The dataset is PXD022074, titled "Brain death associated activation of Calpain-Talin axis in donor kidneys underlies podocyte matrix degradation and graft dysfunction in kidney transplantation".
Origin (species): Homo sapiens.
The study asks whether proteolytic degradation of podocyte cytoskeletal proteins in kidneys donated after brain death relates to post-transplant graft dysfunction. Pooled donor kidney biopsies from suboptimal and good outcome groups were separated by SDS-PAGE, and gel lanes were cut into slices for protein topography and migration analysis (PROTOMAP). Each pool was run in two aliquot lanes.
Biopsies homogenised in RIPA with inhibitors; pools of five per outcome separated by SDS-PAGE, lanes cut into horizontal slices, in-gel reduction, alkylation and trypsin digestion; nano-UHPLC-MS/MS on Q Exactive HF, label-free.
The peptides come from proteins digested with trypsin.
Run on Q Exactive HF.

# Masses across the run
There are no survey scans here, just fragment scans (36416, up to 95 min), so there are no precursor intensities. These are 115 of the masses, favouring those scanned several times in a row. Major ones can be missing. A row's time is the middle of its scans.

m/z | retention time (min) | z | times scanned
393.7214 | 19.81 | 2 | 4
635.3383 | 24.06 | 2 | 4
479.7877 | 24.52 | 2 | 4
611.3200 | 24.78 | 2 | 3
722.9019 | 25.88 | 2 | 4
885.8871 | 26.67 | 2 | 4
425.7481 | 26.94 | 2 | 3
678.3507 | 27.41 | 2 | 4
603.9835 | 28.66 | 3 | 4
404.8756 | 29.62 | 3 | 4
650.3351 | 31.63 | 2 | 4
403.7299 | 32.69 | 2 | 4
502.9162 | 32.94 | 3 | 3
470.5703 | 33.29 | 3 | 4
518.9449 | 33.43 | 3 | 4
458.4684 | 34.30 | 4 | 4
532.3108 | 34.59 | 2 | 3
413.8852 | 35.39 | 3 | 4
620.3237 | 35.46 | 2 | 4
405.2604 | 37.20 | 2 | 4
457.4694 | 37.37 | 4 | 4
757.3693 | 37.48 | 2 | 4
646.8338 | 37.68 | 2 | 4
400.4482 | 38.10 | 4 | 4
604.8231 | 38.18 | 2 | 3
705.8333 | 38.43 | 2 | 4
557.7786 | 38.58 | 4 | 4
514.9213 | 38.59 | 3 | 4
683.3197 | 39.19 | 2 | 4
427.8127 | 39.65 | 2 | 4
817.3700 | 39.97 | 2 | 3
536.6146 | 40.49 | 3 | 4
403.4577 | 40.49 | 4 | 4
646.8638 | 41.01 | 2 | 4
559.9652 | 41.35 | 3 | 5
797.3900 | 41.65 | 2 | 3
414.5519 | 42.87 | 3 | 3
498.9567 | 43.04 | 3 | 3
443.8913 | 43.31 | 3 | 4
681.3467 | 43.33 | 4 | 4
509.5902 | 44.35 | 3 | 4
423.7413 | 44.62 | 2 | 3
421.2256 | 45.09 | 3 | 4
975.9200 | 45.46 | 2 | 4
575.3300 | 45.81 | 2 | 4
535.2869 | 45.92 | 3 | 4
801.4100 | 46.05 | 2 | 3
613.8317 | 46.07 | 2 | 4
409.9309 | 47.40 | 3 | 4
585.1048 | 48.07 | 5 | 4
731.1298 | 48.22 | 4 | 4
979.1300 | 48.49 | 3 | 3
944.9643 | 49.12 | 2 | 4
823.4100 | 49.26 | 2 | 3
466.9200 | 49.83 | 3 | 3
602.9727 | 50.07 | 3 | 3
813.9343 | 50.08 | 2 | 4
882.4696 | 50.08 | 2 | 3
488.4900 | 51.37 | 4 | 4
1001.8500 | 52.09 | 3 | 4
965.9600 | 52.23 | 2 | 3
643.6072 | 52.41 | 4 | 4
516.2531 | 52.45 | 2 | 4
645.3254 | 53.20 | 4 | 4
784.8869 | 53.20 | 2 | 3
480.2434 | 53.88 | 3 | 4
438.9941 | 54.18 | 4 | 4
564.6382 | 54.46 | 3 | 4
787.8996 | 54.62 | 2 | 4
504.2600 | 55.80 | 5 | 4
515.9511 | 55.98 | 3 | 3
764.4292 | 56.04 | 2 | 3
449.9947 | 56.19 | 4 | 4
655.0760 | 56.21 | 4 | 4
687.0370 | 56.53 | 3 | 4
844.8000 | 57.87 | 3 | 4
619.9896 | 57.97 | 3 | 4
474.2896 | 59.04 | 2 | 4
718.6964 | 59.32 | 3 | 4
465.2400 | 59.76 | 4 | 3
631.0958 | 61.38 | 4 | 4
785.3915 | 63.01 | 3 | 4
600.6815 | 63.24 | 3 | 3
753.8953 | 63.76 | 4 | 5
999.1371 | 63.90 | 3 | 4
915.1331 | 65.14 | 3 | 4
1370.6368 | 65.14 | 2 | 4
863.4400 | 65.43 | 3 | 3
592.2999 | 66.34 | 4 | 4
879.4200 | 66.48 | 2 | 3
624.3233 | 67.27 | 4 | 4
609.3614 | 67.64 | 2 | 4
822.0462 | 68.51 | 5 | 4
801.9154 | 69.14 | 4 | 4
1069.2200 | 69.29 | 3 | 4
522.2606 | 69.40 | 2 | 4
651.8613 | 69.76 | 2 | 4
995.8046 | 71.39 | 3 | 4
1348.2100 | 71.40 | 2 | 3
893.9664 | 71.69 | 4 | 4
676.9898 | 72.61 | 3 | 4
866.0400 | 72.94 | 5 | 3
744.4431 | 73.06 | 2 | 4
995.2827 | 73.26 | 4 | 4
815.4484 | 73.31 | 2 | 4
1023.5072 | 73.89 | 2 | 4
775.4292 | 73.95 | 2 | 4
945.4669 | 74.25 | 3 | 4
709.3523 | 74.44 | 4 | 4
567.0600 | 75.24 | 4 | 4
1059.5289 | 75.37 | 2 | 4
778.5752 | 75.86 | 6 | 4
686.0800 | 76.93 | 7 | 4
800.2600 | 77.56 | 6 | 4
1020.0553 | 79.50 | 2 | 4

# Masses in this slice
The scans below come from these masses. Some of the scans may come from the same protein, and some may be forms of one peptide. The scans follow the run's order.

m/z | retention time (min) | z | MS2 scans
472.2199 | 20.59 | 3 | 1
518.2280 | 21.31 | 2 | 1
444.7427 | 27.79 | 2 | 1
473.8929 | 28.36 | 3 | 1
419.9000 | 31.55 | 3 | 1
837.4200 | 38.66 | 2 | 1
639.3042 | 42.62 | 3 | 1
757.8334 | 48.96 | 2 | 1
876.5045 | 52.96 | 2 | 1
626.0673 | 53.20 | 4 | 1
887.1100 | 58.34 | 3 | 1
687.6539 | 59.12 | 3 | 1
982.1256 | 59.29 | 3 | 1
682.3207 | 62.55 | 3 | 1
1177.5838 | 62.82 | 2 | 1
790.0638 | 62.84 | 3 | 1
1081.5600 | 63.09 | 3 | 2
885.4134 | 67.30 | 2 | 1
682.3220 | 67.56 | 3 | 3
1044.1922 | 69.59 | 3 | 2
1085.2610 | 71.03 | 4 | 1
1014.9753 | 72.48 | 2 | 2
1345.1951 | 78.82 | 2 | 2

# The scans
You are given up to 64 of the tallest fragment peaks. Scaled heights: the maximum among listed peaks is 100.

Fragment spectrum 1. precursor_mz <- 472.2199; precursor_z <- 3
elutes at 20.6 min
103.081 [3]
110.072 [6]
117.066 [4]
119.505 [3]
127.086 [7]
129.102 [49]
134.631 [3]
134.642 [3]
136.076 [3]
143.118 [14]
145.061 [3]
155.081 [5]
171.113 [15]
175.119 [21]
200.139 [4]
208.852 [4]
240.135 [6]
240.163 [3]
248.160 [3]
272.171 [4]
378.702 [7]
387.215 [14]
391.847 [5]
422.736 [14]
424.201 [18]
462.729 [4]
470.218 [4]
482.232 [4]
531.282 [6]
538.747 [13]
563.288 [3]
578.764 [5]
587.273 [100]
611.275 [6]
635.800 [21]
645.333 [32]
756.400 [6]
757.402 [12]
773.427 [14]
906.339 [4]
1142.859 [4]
Sequences that fit: {"SGPPHRGDESGYR": "near certain, 99%"}
Source protein: Periphilin-1 (PPHLN1, Q8NEY8)
Ion assignments:
mz,ion
175.119,y1
482.232,y4
611.275,y5
470.218,y8^2+
538.747,y9^2+
587.273,y10^2+
635.800,y11^2+
424.201,y11^3+
145.061,b2
578.764,y10-NH3^2+
117.066,a2
127.086,internal-GP-CO
155.081,internal-GP
110.072,immonium H
136.076,immonium Y

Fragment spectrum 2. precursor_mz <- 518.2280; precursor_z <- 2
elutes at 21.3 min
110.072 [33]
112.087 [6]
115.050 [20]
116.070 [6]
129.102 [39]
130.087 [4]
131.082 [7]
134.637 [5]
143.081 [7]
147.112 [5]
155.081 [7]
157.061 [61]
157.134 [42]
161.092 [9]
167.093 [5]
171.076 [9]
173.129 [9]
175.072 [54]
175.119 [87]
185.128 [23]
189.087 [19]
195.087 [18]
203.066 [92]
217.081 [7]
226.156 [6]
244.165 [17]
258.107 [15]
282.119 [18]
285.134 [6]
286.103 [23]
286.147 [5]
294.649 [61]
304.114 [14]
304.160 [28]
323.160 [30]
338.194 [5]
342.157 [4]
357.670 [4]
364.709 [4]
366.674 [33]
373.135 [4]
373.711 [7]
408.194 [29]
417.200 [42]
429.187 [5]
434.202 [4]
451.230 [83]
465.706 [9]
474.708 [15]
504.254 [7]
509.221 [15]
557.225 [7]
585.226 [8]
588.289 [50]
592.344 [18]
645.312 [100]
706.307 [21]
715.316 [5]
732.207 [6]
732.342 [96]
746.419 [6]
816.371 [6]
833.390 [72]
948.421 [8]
Sequences that fit: {"SDTSGHFER": "near certain, 99%"}
Source protein: Annexin A7 (ANXA7, P20073)
Ion assignments:
mz,ion
175.119,y1
304.160,y2
451.230,y3
588.289,y4
294.649,y4^2+
645.312,y5
323.160,y5^2+
732.342,y6
366.674,y6^2+
833.390,y7
417.200,y7^2+
948.421,y8
474.708,y8^2+
203.066,b2
304.114,b3
585.226,b6
286.147,y2-H2O
434.202,y3-NH3
715.316,y6-NH3
357.670,y6-H2O^2+
816.371,y7-NH3
408.194,y7-H2O^2+
465.706,y8-H2O^2+
286.103,b3-H2O
373.135,b4-H2O
175.072,a2
509.221,prec-H2O^2+
161.092,internal-TS-CO
167.093,internal-GH-CO
171.076,internal-TS-H2O
189.087,internal-TS
195.087,internal-GH
217.081,internal-DT
282.119,internal-SGH
285.134,internal-HF
342.157,internal-GHF
429.187,internal-SGHF
110.072,immonium H
112.087,immonium R-NH3

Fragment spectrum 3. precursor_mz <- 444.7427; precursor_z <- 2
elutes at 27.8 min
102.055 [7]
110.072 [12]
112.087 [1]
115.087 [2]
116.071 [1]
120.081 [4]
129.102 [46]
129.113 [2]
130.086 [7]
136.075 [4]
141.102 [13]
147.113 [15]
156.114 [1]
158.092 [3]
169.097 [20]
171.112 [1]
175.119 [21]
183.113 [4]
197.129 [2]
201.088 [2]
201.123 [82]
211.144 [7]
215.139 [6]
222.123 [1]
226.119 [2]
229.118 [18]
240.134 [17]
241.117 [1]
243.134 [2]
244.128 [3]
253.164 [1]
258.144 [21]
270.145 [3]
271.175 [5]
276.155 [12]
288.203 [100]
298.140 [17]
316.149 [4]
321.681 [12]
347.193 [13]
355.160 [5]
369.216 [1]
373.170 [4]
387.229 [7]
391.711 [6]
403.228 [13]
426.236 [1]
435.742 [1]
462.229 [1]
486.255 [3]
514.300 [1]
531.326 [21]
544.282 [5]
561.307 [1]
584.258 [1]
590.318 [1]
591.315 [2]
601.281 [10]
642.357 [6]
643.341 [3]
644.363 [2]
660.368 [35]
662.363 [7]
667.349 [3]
Sequences that fit: {"DLEKDIR": "near certain, 99%"}
Source protein: Annexin A7 (ANXA7, P20073)
Ion assignments:
mz,ion
175.119,y1
288.203,y2
403.228,y3
531.326,y4
660.368,y5
387.229,y6^2+
229.118,b2
486.255,b4
601.281,b5
158.092,y1-NH3
271.175,y2-NH3
514.300,y4-NH3
642.357,y5-H2O
643.341,y5-NH3
321.681,y5-H2O^2+
584.258,b5-NH3
201.123,a2
435.742,prec-H2O^2+
215.139,internal-LE-CO
240.134,internal-EK-H2O
243.134,internal-LE
244.128,internal-KD
258.144,internal-EK
355.160,internal-EKD-H2O
373.170,internal-EKD
102.055,immonium E
112.087,immonium R-NH3
129.113,immonium R

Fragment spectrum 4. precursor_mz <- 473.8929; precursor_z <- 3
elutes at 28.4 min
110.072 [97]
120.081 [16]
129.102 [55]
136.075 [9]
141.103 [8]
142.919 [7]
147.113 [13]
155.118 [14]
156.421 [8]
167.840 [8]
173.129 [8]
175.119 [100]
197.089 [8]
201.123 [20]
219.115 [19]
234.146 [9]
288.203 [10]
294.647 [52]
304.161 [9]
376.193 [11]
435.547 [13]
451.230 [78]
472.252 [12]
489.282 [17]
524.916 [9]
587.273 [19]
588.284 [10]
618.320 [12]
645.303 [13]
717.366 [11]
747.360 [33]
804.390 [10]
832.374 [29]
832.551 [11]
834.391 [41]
Compared with scan 2, this peptide measures about 384.22 Da heavier. Shared peaks include scan 2's y1, y2, y3, y4, y4^2+ and y5. Shifted by that mass: that scan's b2 to 587.273 (b5 here).
Sequences that fit: {"DIRSDTSGHFER": "near certain, 99%"}
Source protein: Annexin A7 (ANXA7, P20073)
Ion assignments:
mz,ion
175.119,y1
304.161,y2
451.230,y3
588.284,y4
294.647,y4^2+
645.303,y5
435.547,y11^3+
472.252,b4
587.273,b5
832.374,b8
201.123,a2
110.072,immonium H
120.081,immonium F
Further peaks fit a co-eluting peptide: LSEELSGGR [z=2] - y4 376.193, y6 618.320, y7 747.360, y8 834.391

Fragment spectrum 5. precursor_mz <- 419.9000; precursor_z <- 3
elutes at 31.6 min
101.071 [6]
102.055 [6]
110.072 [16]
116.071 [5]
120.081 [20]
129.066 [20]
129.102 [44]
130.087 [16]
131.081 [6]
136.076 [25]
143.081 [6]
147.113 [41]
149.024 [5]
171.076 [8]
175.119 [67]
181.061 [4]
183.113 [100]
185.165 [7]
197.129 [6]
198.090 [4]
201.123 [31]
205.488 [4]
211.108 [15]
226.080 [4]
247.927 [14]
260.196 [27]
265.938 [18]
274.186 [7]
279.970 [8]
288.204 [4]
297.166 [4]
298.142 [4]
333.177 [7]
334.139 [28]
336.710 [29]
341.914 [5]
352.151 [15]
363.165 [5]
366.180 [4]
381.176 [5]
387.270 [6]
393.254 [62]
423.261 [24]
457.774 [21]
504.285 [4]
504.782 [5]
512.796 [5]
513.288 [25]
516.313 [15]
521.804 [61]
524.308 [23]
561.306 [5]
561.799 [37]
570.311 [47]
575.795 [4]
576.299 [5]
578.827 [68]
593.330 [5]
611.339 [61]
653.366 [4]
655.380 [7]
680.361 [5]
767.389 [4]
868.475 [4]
Sequences that fit: {"TNQEIREIVR": "very likely, 90%"}
Source protein: Annexin A7 (ANXA7, P20073)
Ion assignments:
mz,ion
175.119,y1
274.186,y2
387.270,y3
516.313,y4
336.710,y5^2+
393.254,y6^2+
457.774,y7^2+
521.804,y8^2+
578.827,y9^2+
655.380,y5-NH3
512.796,y8-H2O^2+
513.288,y8-NH3^2+
570.311,y9-NH3^2+
198.090,b2-H2O
101.071,immonium Q
102.055,immonium E

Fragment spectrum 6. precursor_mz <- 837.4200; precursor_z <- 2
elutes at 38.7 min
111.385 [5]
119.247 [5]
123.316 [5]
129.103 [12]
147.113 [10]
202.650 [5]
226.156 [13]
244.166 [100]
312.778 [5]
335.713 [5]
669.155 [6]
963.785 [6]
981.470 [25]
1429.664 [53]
Sequences that fit: {"KTHM[Oxidation]QFHYKPDPK with an M+1 precursor": "toss-up, 60%", "none of these": "toss-up, 40%"}
Source protein: Zinc finger protein 236 (ZNF236, Q9UL36), if the peptide is right
Ion assignments:
mz,ion
147.113,y1
244.166,y2
1429.664,b11
129.103,y1-H2O
226.156,y2-H2O

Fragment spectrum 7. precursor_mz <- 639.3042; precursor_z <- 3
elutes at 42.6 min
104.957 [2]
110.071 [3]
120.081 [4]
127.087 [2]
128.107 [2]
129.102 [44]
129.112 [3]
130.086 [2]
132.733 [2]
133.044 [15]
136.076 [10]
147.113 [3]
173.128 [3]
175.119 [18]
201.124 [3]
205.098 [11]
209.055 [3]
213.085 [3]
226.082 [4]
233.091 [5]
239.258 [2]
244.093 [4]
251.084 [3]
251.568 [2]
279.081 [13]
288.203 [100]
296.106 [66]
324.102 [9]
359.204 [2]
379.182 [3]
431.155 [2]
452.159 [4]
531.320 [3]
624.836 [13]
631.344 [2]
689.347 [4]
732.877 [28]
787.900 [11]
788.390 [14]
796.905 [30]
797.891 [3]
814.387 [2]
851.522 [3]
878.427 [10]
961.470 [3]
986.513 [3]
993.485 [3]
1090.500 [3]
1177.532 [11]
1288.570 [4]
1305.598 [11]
Compared with scan 3, this peptide measures about 1027.42 Da heavier. The peaks in common include that scan's y1, y2 and y4.
Sequences that fit: {"C[Carbamidomethyl]YQSEFGRDLEKDIR": "near certain, 99%"}
Source protein: Annexin A7 (ANXA7, P20073)
Ion assignments:
mz,ion
175.119,y1
288.203,y2
531.320,y4
624.836,y10^2+
689.347,y11^2+
732.877,y12^2+
796.905,y13^2+
878.427,y14^2+
324.102,b2
452.159,b3
787.900,y13-H2O^2+
788.390,y13-NH3^2+
133.044,a1
296.106,a2
205.098,internal-FG
120.081,immonium F
129.112,immonium R
136.076,immonium Y

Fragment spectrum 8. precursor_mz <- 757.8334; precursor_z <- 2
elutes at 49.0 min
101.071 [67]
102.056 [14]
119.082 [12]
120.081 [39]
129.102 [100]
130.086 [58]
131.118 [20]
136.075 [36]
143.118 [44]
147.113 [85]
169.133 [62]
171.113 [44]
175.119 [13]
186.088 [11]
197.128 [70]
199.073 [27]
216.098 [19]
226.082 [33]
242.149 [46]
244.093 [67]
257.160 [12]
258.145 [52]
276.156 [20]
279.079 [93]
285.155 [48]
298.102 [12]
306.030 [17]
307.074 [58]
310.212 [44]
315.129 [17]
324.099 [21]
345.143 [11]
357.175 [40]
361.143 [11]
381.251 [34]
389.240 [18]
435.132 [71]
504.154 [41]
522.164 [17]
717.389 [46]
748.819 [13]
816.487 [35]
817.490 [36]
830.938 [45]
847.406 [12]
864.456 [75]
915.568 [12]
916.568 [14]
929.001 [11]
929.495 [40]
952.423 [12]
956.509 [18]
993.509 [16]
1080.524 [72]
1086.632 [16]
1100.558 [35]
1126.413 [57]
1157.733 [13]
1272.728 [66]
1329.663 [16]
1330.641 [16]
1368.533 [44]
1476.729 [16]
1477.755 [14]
Sequences that fit: {"C[Pyro-carbamidomethyl]YQSEFGRDLEK": "likely, 75%", "none of these": "long shot, 25%"}
Source protein: Annexin A7 (ANXA7, P20073), if the peptide is right
Ion assignments:
mz,ion
147.113,y1
276.156,y2
389.240,y3
717.389,y6
864.456,y7
993.509,y8
1080.524,y9
307.074,b2
435.132,b3
522.164,b4
1126.413,b9
1368.533,b11
129.102,y1-H2O
130.086,y1-NH3
258.145,y2-H2O
504.154,b4-H2O
279.079,a2
748.819,prec-H2O^2+
216.098,internal-QS
345.143,internal-QSE
101.071,immonium Q
102.056,immonium E
120.081,immonium F
136.075,immonium Y

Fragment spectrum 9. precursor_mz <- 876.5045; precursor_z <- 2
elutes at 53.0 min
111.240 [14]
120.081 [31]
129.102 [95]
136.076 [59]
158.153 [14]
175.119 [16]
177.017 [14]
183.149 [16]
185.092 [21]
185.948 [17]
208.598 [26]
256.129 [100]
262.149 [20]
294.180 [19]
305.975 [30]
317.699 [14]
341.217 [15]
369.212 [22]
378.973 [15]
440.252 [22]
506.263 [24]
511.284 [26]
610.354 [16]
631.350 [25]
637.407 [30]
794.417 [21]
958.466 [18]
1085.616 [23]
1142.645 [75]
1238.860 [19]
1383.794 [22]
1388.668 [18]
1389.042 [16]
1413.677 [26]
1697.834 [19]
Sequences that fit: {"SPAIAAVGPIKQLPDFK": "near certain, 99%"}
Source protein: Mitochondrial-processing peptidase subunit beta (PMPCB, O75439)
Ion assignments:
mz,ion
294.180,y2
506.263,y4
1142.645,y10
1383.794,y13
185.092,b2
256.129,b3
369.212,b4
440.252,b5
511.284,b6
610.354,b7
129.102,y1-H2O
341.217,a4
120.081,immonium F

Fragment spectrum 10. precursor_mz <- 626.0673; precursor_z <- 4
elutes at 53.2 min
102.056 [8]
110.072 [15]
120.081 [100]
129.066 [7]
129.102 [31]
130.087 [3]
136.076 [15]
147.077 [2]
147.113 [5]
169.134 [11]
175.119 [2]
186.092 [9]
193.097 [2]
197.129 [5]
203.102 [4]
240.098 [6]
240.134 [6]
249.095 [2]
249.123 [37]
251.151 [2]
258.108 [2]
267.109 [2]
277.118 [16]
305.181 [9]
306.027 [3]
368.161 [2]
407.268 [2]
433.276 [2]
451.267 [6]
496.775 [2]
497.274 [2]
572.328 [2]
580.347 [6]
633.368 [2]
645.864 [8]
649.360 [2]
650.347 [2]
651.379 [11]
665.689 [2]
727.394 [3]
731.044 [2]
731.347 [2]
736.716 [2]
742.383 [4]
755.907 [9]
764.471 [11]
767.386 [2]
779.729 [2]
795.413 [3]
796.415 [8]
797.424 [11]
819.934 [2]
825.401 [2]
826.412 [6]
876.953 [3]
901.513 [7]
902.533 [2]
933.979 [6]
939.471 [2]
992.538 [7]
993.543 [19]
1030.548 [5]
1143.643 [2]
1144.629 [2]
Sequences that fit: {"FETEKNNGAGYFLEHLAFKGTK": "near certain, 99%"}
Source protein: Cytochrome b-c1 complex subunit 1, mitochondrial (UQCRC1, P31930)
Ion assignments:
mz,ion
147.113,y1
305.181,y3
433.276,y4
580.347,y5
651.379,y6
764.471,y7
901.513,y8
451.267,y8^2+
1143.643,y10
572.328,y10^2+
645.864,y11^2+
727.394,y12^2+
755.907,y13^2+
819.934,y15^2+
876.953,y16^2+
933.979,y17^2+
665.689,y18^3+
742.383,y20^3+
277.118,b2
129.102,y1-H2O
130.087,y1-NH3
633.368,y6-H2O
249.123,a2
129.066,internal-GA
251.151,internal-HL
267.109,internal-EH
368.161,internal-GYF
102.056,immonium E
110.072,immonium H
120.081,immonium F
136.076,immonium Y

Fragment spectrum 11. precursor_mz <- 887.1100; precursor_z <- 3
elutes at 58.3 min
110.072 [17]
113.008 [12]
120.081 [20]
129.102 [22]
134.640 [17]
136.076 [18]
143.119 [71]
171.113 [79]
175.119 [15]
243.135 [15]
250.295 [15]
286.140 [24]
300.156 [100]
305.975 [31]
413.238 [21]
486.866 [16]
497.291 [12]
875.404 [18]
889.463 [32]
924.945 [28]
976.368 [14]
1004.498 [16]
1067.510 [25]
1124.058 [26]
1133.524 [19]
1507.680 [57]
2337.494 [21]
Sequences that fit: {"AVELLGDIVQNC[Propionamide]SLEDSQIEKER": "likely, 70%", "none of these": "long shot, 30%"}
Source protein: Cytochrome b-c1 complex subunit 1, mitochondrial (UQCRC1, P31930), if the peptide is right
Ion assignments:
mz,ion
175.119,y1
889.463,y7
1004.498,y8
1133.524,y9
1507.680,y12
875.404,y14^2+
924.945,y15^2+
1067.510,y18^2+
1124.058,y19^2+
171.113,b2
300.156,b3
413.238,b4
143.119,a2
243.135,internal-EL
286.140,internal-LGD

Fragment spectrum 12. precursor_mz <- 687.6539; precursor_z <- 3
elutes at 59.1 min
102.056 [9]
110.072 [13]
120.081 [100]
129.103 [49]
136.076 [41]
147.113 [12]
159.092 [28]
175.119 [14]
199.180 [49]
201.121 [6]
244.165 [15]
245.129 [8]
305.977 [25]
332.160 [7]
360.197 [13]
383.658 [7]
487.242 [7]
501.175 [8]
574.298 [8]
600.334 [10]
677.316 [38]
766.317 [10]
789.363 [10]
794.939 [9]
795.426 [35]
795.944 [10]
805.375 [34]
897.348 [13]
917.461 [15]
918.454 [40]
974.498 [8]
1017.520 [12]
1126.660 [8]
Sequences that fit: {"M[Oxidation]KIDDM[Oxidation]MFVLQGQWMR": "likely, 70%", "MKIDDM[Oxidation]M[Oxidation]FVLQGQWMR": "long shot, 10%", "M[Oxidation]KIDDMM[Oxidation]FVLQGQWMR": "long shot, 10%"}
The peaks do not settle the modification site.
Source protein: Cytochrome b-c1 complex subunit 1, mitochondrial (UQCRC1, P31930)
Ion assignments under the best match:
mz,ion
175.119,y1
677.316,y5
805.375,y6
918.454,y7
1017.520,y8
766.317,b6
383.658,b6^2+
897.348,b7
120.081,immonium F
159.092,immonium W

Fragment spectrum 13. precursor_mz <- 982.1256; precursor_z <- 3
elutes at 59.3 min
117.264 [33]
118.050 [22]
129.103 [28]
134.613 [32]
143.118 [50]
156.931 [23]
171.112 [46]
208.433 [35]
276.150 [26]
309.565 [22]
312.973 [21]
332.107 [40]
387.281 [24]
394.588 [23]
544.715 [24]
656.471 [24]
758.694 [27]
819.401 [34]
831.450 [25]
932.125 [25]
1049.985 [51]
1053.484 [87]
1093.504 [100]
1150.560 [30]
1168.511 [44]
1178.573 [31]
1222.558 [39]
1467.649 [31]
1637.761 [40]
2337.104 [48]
Sequences that fit: {"VASEDSGLSTC[Carbamidomethyl]TVGLWIDAGSRYENEK": "very likely, 90%"}
Source protein: Mitochondrial-processing peptidase subunit beta (PMPCB, O75439)
Ion assignments:
mz,ion
276.150,y2
1053.484,y9
1168.511,y10
1467.649,y12
1637.761,y14
819.401,y14^2+
1049.985,y18^2+
1093.504,y19^2+
1178.573,y21^2+
171.112,b2
129.103,y1-H2O
143.118,a2
332.107,internal-SED

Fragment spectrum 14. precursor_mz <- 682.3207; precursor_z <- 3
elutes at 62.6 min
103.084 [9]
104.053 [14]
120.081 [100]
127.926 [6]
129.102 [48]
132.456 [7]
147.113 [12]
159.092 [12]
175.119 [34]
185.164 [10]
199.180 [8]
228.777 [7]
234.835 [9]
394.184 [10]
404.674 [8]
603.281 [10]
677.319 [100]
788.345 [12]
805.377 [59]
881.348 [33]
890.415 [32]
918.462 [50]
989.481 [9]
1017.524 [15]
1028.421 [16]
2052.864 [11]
Sequences that fit: {"MKIDDM[Oxidation]MFVLQGQWMR": "toss-up, 50%", "MKIDDMM[Oxidation]FVLQGQWMR": "long shot, 35%", "none of these": "long shot, 15%"}
The peaks do not settle the modification site.
Source protein: Cytochrome b-c1 complex subunit 1, mitochondrial (UQCRC1, P31930)
Ion assignments under the best match:
mz,ion
175.119,y1
677.319,y5
805.377,y6
918.462,y7
1017.524,y8
603.281,b5
881.348,b7
1028.421,b8
788.345,y6-NH3
104.053,immonium M
120.081,immonium F
159.092,immonium W

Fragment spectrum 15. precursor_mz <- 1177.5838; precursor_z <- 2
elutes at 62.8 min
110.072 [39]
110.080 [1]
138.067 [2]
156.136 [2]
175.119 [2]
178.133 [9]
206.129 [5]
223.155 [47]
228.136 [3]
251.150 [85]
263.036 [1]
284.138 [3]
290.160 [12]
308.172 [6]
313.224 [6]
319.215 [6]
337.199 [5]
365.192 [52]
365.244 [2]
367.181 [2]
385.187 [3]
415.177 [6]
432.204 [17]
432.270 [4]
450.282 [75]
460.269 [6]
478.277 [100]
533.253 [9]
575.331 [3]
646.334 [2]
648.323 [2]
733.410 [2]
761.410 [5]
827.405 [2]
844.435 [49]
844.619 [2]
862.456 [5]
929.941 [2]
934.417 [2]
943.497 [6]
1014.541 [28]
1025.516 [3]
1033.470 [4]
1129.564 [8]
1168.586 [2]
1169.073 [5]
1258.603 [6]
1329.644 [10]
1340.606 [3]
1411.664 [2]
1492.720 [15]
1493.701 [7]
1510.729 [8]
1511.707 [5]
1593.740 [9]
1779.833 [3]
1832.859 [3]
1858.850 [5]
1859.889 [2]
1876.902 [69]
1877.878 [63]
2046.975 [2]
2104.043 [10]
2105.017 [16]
Sequences that fit: {"HLGGIPWTYAEDAVPTLTPC[Carbamidomethyl]R": "near certain, 99%"}
Source protein: Cytochrome b-c1 complex subunit 1, mitochondrial (UQCRC1, P31930)
Ion assignments:
mz,ion
175.119,y1
432.204,y3
533.253,y4
646.334,y5
844.435,y7
943.497,y8
1014.541,y9
1129.564,y10
1258.603,y11
1329.644,y12
1492.720,y13
1593.740,y14
1779.833,y15
1876.902,y16
2046.975,y18
2104.043,y19
251.150,b2
308.172,b3
365.192,b4
478.277,b5
575.331,b6
761.410,b7
862.456,b8
1025.516,b9
1340.606,b12
1411.664,b13
1510.729,b14
415.177,y3-NH3
827.405,y7-NH3
1858.850,y16-H2O
1859.889,y16-NH3
929.941,y16-H2O^2+
290.160,b3-H2O
460.269,b5-H2O
223.155,a2
337.199,a4
450.282,a5
733.410,a7
1168.586,prec-H2O^2+
1169.073,prec-NH3^2+
284.138,internal-PW
385.187,internal-PWT
110.072,immonium H

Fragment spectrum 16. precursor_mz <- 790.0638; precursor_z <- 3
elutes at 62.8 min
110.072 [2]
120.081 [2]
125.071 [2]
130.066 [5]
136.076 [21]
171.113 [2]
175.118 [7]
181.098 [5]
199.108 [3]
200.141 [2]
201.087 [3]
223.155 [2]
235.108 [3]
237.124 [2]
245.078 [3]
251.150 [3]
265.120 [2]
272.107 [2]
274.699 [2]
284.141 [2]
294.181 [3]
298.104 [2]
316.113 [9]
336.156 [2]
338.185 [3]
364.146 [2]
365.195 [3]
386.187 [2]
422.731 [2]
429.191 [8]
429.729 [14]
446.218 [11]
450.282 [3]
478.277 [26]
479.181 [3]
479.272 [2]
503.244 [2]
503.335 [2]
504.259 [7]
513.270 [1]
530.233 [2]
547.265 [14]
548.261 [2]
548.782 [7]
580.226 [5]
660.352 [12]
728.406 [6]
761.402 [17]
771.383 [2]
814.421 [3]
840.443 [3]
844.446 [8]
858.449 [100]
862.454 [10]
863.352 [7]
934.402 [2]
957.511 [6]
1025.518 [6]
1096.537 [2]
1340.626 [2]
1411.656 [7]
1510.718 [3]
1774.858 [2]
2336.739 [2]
Relative to scan 15, this peptide measures about 14.02 Da heavier. Recurring here: that scan's b5, b7, b8, b9, b12, b13, b14 and y1. Shifted by that mass: that scan's y3 to 446.218, y4 to 547.265, y5 to 660.352, y7 to 858.449, y8 to 957.511.
Sequences that fit: {"HLGGIPWTYAEDAVPTLTPC[Propionamide]R": "likely, 75%", "none of these": "long shot, 25%"}
Source protein: Cytochrome b-c1 complex subunit 1, mitochondrial (UQCRC1, P31930), if the peptide is right
Ion assignments:
mz,ion
175.118,y1
446.218,y3
547.265,y4
660.352,y5
858.449,y7
429.729,y7^2+
957.511,y8
251.150,b2
365.195,b4
478.277,b5
761.402,b7
862.454,b8
1025.518,b9
513.270,b9^2+
548.782,b10^2+
1340.626,b12
1411.656,b13
1510.718,b14
429.191,y3-NH3
530.233,y4-NH3
840.443,y7-H2O
844.446,b8-H2O
422.731,b8-H2O^2+
504.259,b9-H2O^2+
223.155,a2
450.282,a5
171.113,internal-LG
181.098,internal-PT-H2O
199.108,internal-PT
201.087,internal-AE
235.108,internal-YA
237.124,internal-TY-CO
245.078,internal-ED
265.120,internal-TY
272.107,internal-PC[Propionamide]
284.141,internal-PW
298.104,internal-AED-H2O
316.113,internal-AED
336.156,internal-TYA
110.072,immonium H
136.076,immonium Y

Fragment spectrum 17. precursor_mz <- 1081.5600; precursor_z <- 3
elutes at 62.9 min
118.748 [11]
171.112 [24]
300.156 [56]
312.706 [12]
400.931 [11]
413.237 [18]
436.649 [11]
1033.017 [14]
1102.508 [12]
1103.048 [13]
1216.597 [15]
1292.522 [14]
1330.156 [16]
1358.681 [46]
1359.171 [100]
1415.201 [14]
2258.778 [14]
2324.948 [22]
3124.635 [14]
Sequences that fit: {"AVELLGDIVQN[Deamidated]C[Carbamidomethyl]SLEDSQIEKERDVILR": "long shot, 25%", "AVELLGDIVQNC[Carbamidomethyl]SLEDSQIEKERDVILR with an M+1 precursor": "long shot, 15%", "AVELLGDIVQNC[Carbamidomethyl]SLEDSQ[Deamidated]IEKERDVILR": "long shot, 10%", "none of these": "toss-up, 50%"}
Source protein: Cytochrome b-c1 complex subunit 1, mitochondrial (UQCRC1, P31930), if the peptide is right
Ion assignments under the best match:
mz,ion
1103.048,y18^2+
1216.597,y20^2+
1359.171,y23^2+
171.112,b2
300.156,b3
413.237,b4

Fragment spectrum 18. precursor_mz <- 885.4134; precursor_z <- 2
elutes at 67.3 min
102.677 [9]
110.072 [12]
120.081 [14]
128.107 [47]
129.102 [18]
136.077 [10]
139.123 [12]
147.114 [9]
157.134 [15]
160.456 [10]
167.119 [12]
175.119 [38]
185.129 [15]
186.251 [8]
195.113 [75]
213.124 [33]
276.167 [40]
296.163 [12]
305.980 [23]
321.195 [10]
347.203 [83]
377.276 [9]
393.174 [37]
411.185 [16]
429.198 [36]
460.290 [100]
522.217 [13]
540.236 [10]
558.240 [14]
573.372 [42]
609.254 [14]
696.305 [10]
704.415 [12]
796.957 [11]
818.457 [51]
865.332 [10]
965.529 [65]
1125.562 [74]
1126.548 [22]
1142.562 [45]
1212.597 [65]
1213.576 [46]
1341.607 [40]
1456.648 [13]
Sequences that fit: {"[Acetyl]-LGTDESC[Carbamidomethyl]FNMILATR": "very likely, 90%"}
Source protein: Annexin A7 (ANXA7, P20073)
Ion assignments:
mz,ion
175.119,y1
276.167,y2
347.203,y3
460.290,y4
573.372,y5
704.415,y6
818.457,y7
965.529,y8
1125.562,y9
1212.597,y10
1341.607,y11
1456.648,y12
213.124,b2
429.198,b4
558.240,b5
195.113,b2-H2O
296.163,b3-H2O
411.185,b4-H2O
540.236,b5-H2O
128.107,a1
185.129,a2
120.081,immonium F

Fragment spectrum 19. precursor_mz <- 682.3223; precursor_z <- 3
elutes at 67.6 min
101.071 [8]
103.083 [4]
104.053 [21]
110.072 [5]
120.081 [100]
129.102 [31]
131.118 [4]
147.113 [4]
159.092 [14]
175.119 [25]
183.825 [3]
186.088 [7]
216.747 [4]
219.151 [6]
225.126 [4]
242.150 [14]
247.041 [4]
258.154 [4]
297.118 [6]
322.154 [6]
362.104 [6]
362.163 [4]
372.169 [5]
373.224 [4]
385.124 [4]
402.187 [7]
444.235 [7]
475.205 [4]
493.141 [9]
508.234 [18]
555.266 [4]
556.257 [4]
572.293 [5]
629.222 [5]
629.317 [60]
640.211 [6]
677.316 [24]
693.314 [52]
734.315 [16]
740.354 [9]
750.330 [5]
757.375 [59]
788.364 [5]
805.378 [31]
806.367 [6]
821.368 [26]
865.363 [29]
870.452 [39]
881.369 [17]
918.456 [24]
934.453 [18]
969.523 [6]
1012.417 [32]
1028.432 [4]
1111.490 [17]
Sequences that fit: {"MKIDDMMFVLQGQWM[Oxidation]R": "near certain, 99%"}
Source protein: Cytochrome b-c1 complex subunit 1, mitochondrial (UQCRC1, P31930)
Ion assignments:
mz,ion
175.119,y1
322.154,y2
508.234,y3
693.314,y5
821.368,y6
934.453,y7
373.224,b3
734.315,b6
865.363,b7
1012.417,b8
1111.490,b9
556.257,b9^2+
258.154,y2-CH4SO
444.235,y3-CH4SO
572.293,y4-CH4SO
629.317,y5-CH4SO
757.375,y6-CH4SO
870.452,y7-CH4SO
969.523,y8-CH4SO
186.088,internal-QG
242.150,internal-LQ
362.104,internal-DDM
372.169,internal-GQW
493.141,internal-DDMM
101.071,immonium Q
104.053,immonium M
120.081,immonium F
159.092,immonium W

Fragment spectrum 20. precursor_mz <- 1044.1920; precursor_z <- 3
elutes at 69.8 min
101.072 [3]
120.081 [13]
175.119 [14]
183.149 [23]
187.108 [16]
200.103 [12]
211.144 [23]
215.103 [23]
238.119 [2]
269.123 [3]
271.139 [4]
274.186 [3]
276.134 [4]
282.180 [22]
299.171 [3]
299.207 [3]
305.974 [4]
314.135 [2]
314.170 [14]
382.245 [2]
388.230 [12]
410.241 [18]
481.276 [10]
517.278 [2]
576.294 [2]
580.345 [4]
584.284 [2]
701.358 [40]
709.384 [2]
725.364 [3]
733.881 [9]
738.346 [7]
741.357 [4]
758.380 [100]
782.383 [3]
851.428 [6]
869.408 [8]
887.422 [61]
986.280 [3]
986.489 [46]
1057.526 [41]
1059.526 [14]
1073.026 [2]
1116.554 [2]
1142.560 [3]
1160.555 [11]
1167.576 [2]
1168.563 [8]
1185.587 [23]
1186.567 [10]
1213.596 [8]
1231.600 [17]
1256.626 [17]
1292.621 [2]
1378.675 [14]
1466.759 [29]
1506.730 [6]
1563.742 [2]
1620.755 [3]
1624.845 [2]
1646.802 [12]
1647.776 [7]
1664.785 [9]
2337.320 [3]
Sequences that fit: {"DVVFNYLHATAFQGTPLAQAVEGPSENVR": "near certain, 99%"}
Source protein: Cytochrome b-c1 complex subunit 1, mitochondrial (UQCRC1, P31930)
Ion assignments:
mz,ion
175.119,y1
274.186,y2
388.230,y3
517.278,y4
701.358,y6
758.380,y7
887.422,y8
986.489,y9
1057.526,y10
1185.587,y11
1256.626,y12
1466.759,y14
733.881,y14^2+
1624.845,y16
215.103,b2
314.170,b3
738.346,b6
851.428,b7
1059.526,b9
1231.600,b11
1378.675,b12
1506.730,b13
1563.742,b14
782.383,b14^2+
741.357,y7-NH3
869.408,y8-H2O
1167.576,y11-H2O
1168.563,y11-NH3
584.284,y11-H2O^2+
725.364,y14-NH3^2+
1142.560,b10-H2O
1213.596,b11-H2O
1646.802,b15-H2O
1647.776,b15-NH3
187.108,a2
183.149,internal-PL-CO
200.103,internal-AQ
211.144,internal-PL
271.139,internal-AQA
276.134,internal-FQ
282.180,internal-PLA
299.171,internal-QAV
314.135,internal-PSE
410.241,internal-PLAQ
481.276,internal-PLAQA
580.345,internal-PLAQAV
101.072,immonium Q
120.081,immonium F

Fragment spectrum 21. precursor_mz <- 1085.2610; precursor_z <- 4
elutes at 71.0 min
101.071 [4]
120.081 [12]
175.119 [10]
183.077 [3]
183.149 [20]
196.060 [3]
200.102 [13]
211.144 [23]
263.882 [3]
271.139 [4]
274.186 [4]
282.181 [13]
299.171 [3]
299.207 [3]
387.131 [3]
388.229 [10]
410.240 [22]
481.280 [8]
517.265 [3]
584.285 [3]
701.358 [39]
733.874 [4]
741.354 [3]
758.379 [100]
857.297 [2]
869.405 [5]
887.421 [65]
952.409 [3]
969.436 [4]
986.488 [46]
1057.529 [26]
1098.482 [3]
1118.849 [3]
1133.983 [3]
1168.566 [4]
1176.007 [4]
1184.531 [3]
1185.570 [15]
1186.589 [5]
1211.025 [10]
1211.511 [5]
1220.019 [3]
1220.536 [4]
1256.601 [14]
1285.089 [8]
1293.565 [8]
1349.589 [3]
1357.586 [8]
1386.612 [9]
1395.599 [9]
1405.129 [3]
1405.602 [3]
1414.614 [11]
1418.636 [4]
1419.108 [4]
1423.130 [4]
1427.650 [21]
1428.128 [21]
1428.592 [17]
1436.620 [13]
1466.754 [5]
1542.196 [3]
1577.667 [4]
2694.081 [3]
Against scan 20, this peptide measures about 1207.46 Da heavier. Shared peaks include scan 20's y7, y8, y9, y10, y11, y12, y14 and y14^2+.
Sequences that fit: {"EM[Oxidation]QENDASMRDVVFNYLHATAFQGTPLAQAVEGPSENVR": "likely, 80%", "EMQENDASM[Oxidation]RDVVFNYLHATAFQGTPLAQAVEGPSENVR": "long shot, 5%"}
The peaks do not settle the modification site.
Source protein: Cytochrome b-c1 complex subunit 1, mitochondrial (UQCRC1, P31930)
Ion assignments under the best match:
mz,ion
175.119,y1
274.186,y2
388.229,y3
517.265,y4
701.358,y6
758.379,y7
887.421,y8
986.488,y9
1057.529,y10
1185.570,y11
1256.601,y12
1466.754,y14
733.874,y14^2+
1098.482,b18^2+
1133.983,b19^2+
1184.531,b20^2+
1220.019,b21^2+
1293.565,b22^2+
1357.586,b23^2+
1436.620,b25^2+
741.354,y7-NH3
869.405,y8-H2O
1168.566,y11-NH3
584.285,y11-H2O^2+
387.131,b3-H2O
1176.007,b20-NH3^2+
1211.025,b21-H2O^2+
1211.511,b21-NH3^2+
1427.650,b25-H2O^2+
1428.128,b25-NH3^2+
183.149,internal-PL-CO
200.102,internal-AQ
211.144,internal-PL
271.139,internal-AQA
282.181,internal-PLA
299.171,internal-QAV
410.240,internal-PLAQ
101.071,immonium Q
120.081,immonium F

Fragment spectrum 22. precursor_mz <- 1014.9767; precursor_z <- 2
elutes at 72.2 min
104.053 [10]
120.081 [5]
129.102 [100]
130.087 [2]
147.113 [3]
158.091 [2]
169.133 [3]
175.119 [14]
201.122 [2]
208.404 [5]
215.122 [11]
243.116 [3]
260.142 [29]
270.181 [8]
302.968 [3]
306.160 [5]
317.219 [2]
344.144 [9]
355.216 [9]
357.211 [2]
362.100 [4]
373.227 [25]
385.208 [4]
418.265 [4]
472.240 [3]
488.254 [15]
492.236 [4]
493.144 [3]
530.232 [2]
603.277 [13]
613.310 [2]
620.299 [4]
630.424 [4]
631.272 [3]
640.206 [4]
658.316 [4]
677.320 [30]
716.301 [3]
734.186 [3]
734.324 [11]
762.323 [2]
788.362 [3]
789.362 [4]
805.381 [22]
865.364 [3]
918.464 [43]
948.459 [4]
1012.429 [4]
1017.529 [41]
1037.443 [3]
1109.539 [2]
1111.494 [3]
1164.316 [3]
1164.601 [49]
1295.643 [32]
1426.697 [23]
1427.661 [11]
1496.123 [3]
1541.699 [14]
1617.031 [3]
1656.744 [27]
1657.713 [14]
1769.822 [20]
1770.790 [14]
Against scan 19, this peptide measures about 16.01 Da lighter. Recurring here: scan 19's b3, b6, b7, b8, b9 and y1. Shifted by that mass: that scan's y3 to 492.236, y5 to 677.320, y7 to 918.464.
Sequences that fit: {"MKIDDMMFVLQGQWMR": "near certain, 99%"}
Source protein: Cytochrome b-c1 complex subunit 1, mitochondrial (UQCRC1, P31930)
Ion assignments:
mz,ion
175.119,y1
306.160,y2
492.236,y3
620.299,y4
677.320,y5
805.381,y6
918.464,y7
1017.529,y8
1164.601,y9
1295.643,y10
1426.697,y11
1541.699,y12
1656.744,y13
1769.822,y14
260.142,b2
373.227,b3
488.254,b4
603.277,b5
734.324,b6
865.364,b7
1012.429,b8
1111.494,b9
158.091,y1-NH3
243.116,b2-NH3
355.216,b3-H2O
344.144,internal-IDD
357.211,internal-KID
362.100,internal-DDM
472.240,internal-KIDD
493.144,internal-DDMM
104.053,immonium M
120.081,immonium F

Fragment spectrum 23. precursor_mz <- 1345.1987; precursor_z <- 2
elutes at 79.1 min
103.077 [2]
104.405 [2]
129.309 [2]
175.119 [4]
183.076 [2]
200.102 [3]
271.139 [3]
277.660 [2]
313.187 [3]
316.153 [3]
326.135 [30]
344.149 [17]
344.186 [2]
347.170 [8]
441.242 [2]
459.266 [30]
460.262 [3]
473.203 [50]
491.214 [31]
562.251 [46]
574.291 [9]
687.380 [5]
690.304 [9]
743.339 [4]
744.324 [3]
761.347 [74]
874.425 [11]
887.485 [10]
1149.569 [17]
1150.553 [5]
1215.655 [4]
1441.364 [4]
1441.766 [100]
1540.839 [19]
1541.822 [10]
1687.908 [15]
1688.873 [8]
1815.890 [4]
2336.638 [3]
Sequences that fit: unidentified

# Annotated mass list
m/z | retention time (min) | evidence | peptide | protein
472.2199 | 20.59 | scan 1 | SGPPHRGDESGYR | PPHLN1
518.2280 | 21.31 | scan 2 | SDTSGHFER | ANXA7
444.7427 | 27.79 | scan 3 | DLEKDIR | ANXA7
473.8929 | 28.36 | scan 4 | DIRSDTSGHFER | ANXA7
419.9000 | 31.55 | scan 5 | TNQEIREIVR | ANXA7
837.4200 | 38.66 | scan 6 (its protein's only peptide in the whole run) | KTHM[Oxidation]QFHYKPDPK with an M+1 precursor (uncertain) | ZNF236, if the peptide is right (rests on one peptide)
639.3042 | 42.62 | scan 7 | C[Carbamidomethyl]YQSEFGRDLEKDIR | ANXA7
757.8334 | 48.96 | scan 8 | C[Pyro-carbamidomethyl]YQSEFGRDLEK (uncertain) | ANXA7, if the peptide is right
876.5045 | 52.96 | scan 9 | SPAIAAVGPIKQLPDFK | PMPCB
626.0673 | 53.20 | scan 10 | FETEKNNGAGYFLEHLAFKGTK | UQCRC1
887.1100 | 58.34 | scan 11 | AVELLGDIVQNC[Propionamide]SLEDSQIEKER (uncertain) | UQCRC1, if the peptide is right
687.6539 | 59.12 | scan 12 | M[Oxidation]KIDDM[Oxidation]MFVLQGQWMR (site uncertain) | UQCRC1
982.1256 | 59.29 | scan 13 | VASEDSGLSTC[Carbamidomethyl]TVGLWIDAGSRYENEK | PMPCB
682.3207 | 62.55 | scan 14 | MKIDDM[Oxidation]MFVLQGQWMR (site uncertain) | UQCRC1
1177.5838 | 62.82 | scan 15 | HLGGIPWTYAEDAVPTLTPC[Carbamidomethyl]R | UQCRC1
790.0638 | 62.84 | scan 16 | HLGGIPWTYAEDAVPTLTPC[Propionamide]R (uncertain) | UQCRC1, if the peptide is right
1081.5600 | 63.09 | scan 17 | AVELLGDIVQN[Deamidated]C[Carbamidomethyl]SLEDSQIEKERDVILR (only a guess) | UQCRC1, if the peptide is right
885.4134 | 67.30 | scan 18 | [Acetyl]-LGTDESC[Carbamidomethyl]FNMILATR | ANXA7
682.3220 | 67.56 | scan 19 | MKIDDMMFVLQGQWM[Oxidation]R | UQCRC1
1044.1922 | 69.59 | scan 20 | DVVFNYLHATAFQGTPLAQAVEGPSENVR | UQCRC1
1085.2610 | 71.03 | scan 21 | EM[Oxidation]QENDASMRDVVFNYLHATAFQGTPLAQAVEGPSENVR (site uncertain) | UQCRC1
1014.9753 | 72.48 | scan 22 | MKIDDMMFVLQGQWMR | UQCRC1
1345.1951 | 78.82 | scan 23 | not assigned | -

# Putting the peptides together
- Scans 2, 3, 4, 5, 7 and 18: 6 peptides of Annexin A7 (ANXA7, P20073). These scans cover residues 288-321 and 357-371 of its 488 residues. Scan 8 may belong here too.
- Scans 9 and 13: 2 peptides of Mitochondrial-processing peptidase subunit beta (PMPCB, O75439). These scans cover residues 69-95 and 462-478 of its 489 residues.
- Scans 10, 12, 14, 15, 19, 20, 21 and 22: 5 peptides of Cytochrome b-c1 complex subunit 1, mitochondrial (UQCRC1, P31930). These scans cover residues 81-102, 171-209, 249-269 and 363-378 of its 480 residues. Scans 11, 16 and 17 may belong here too.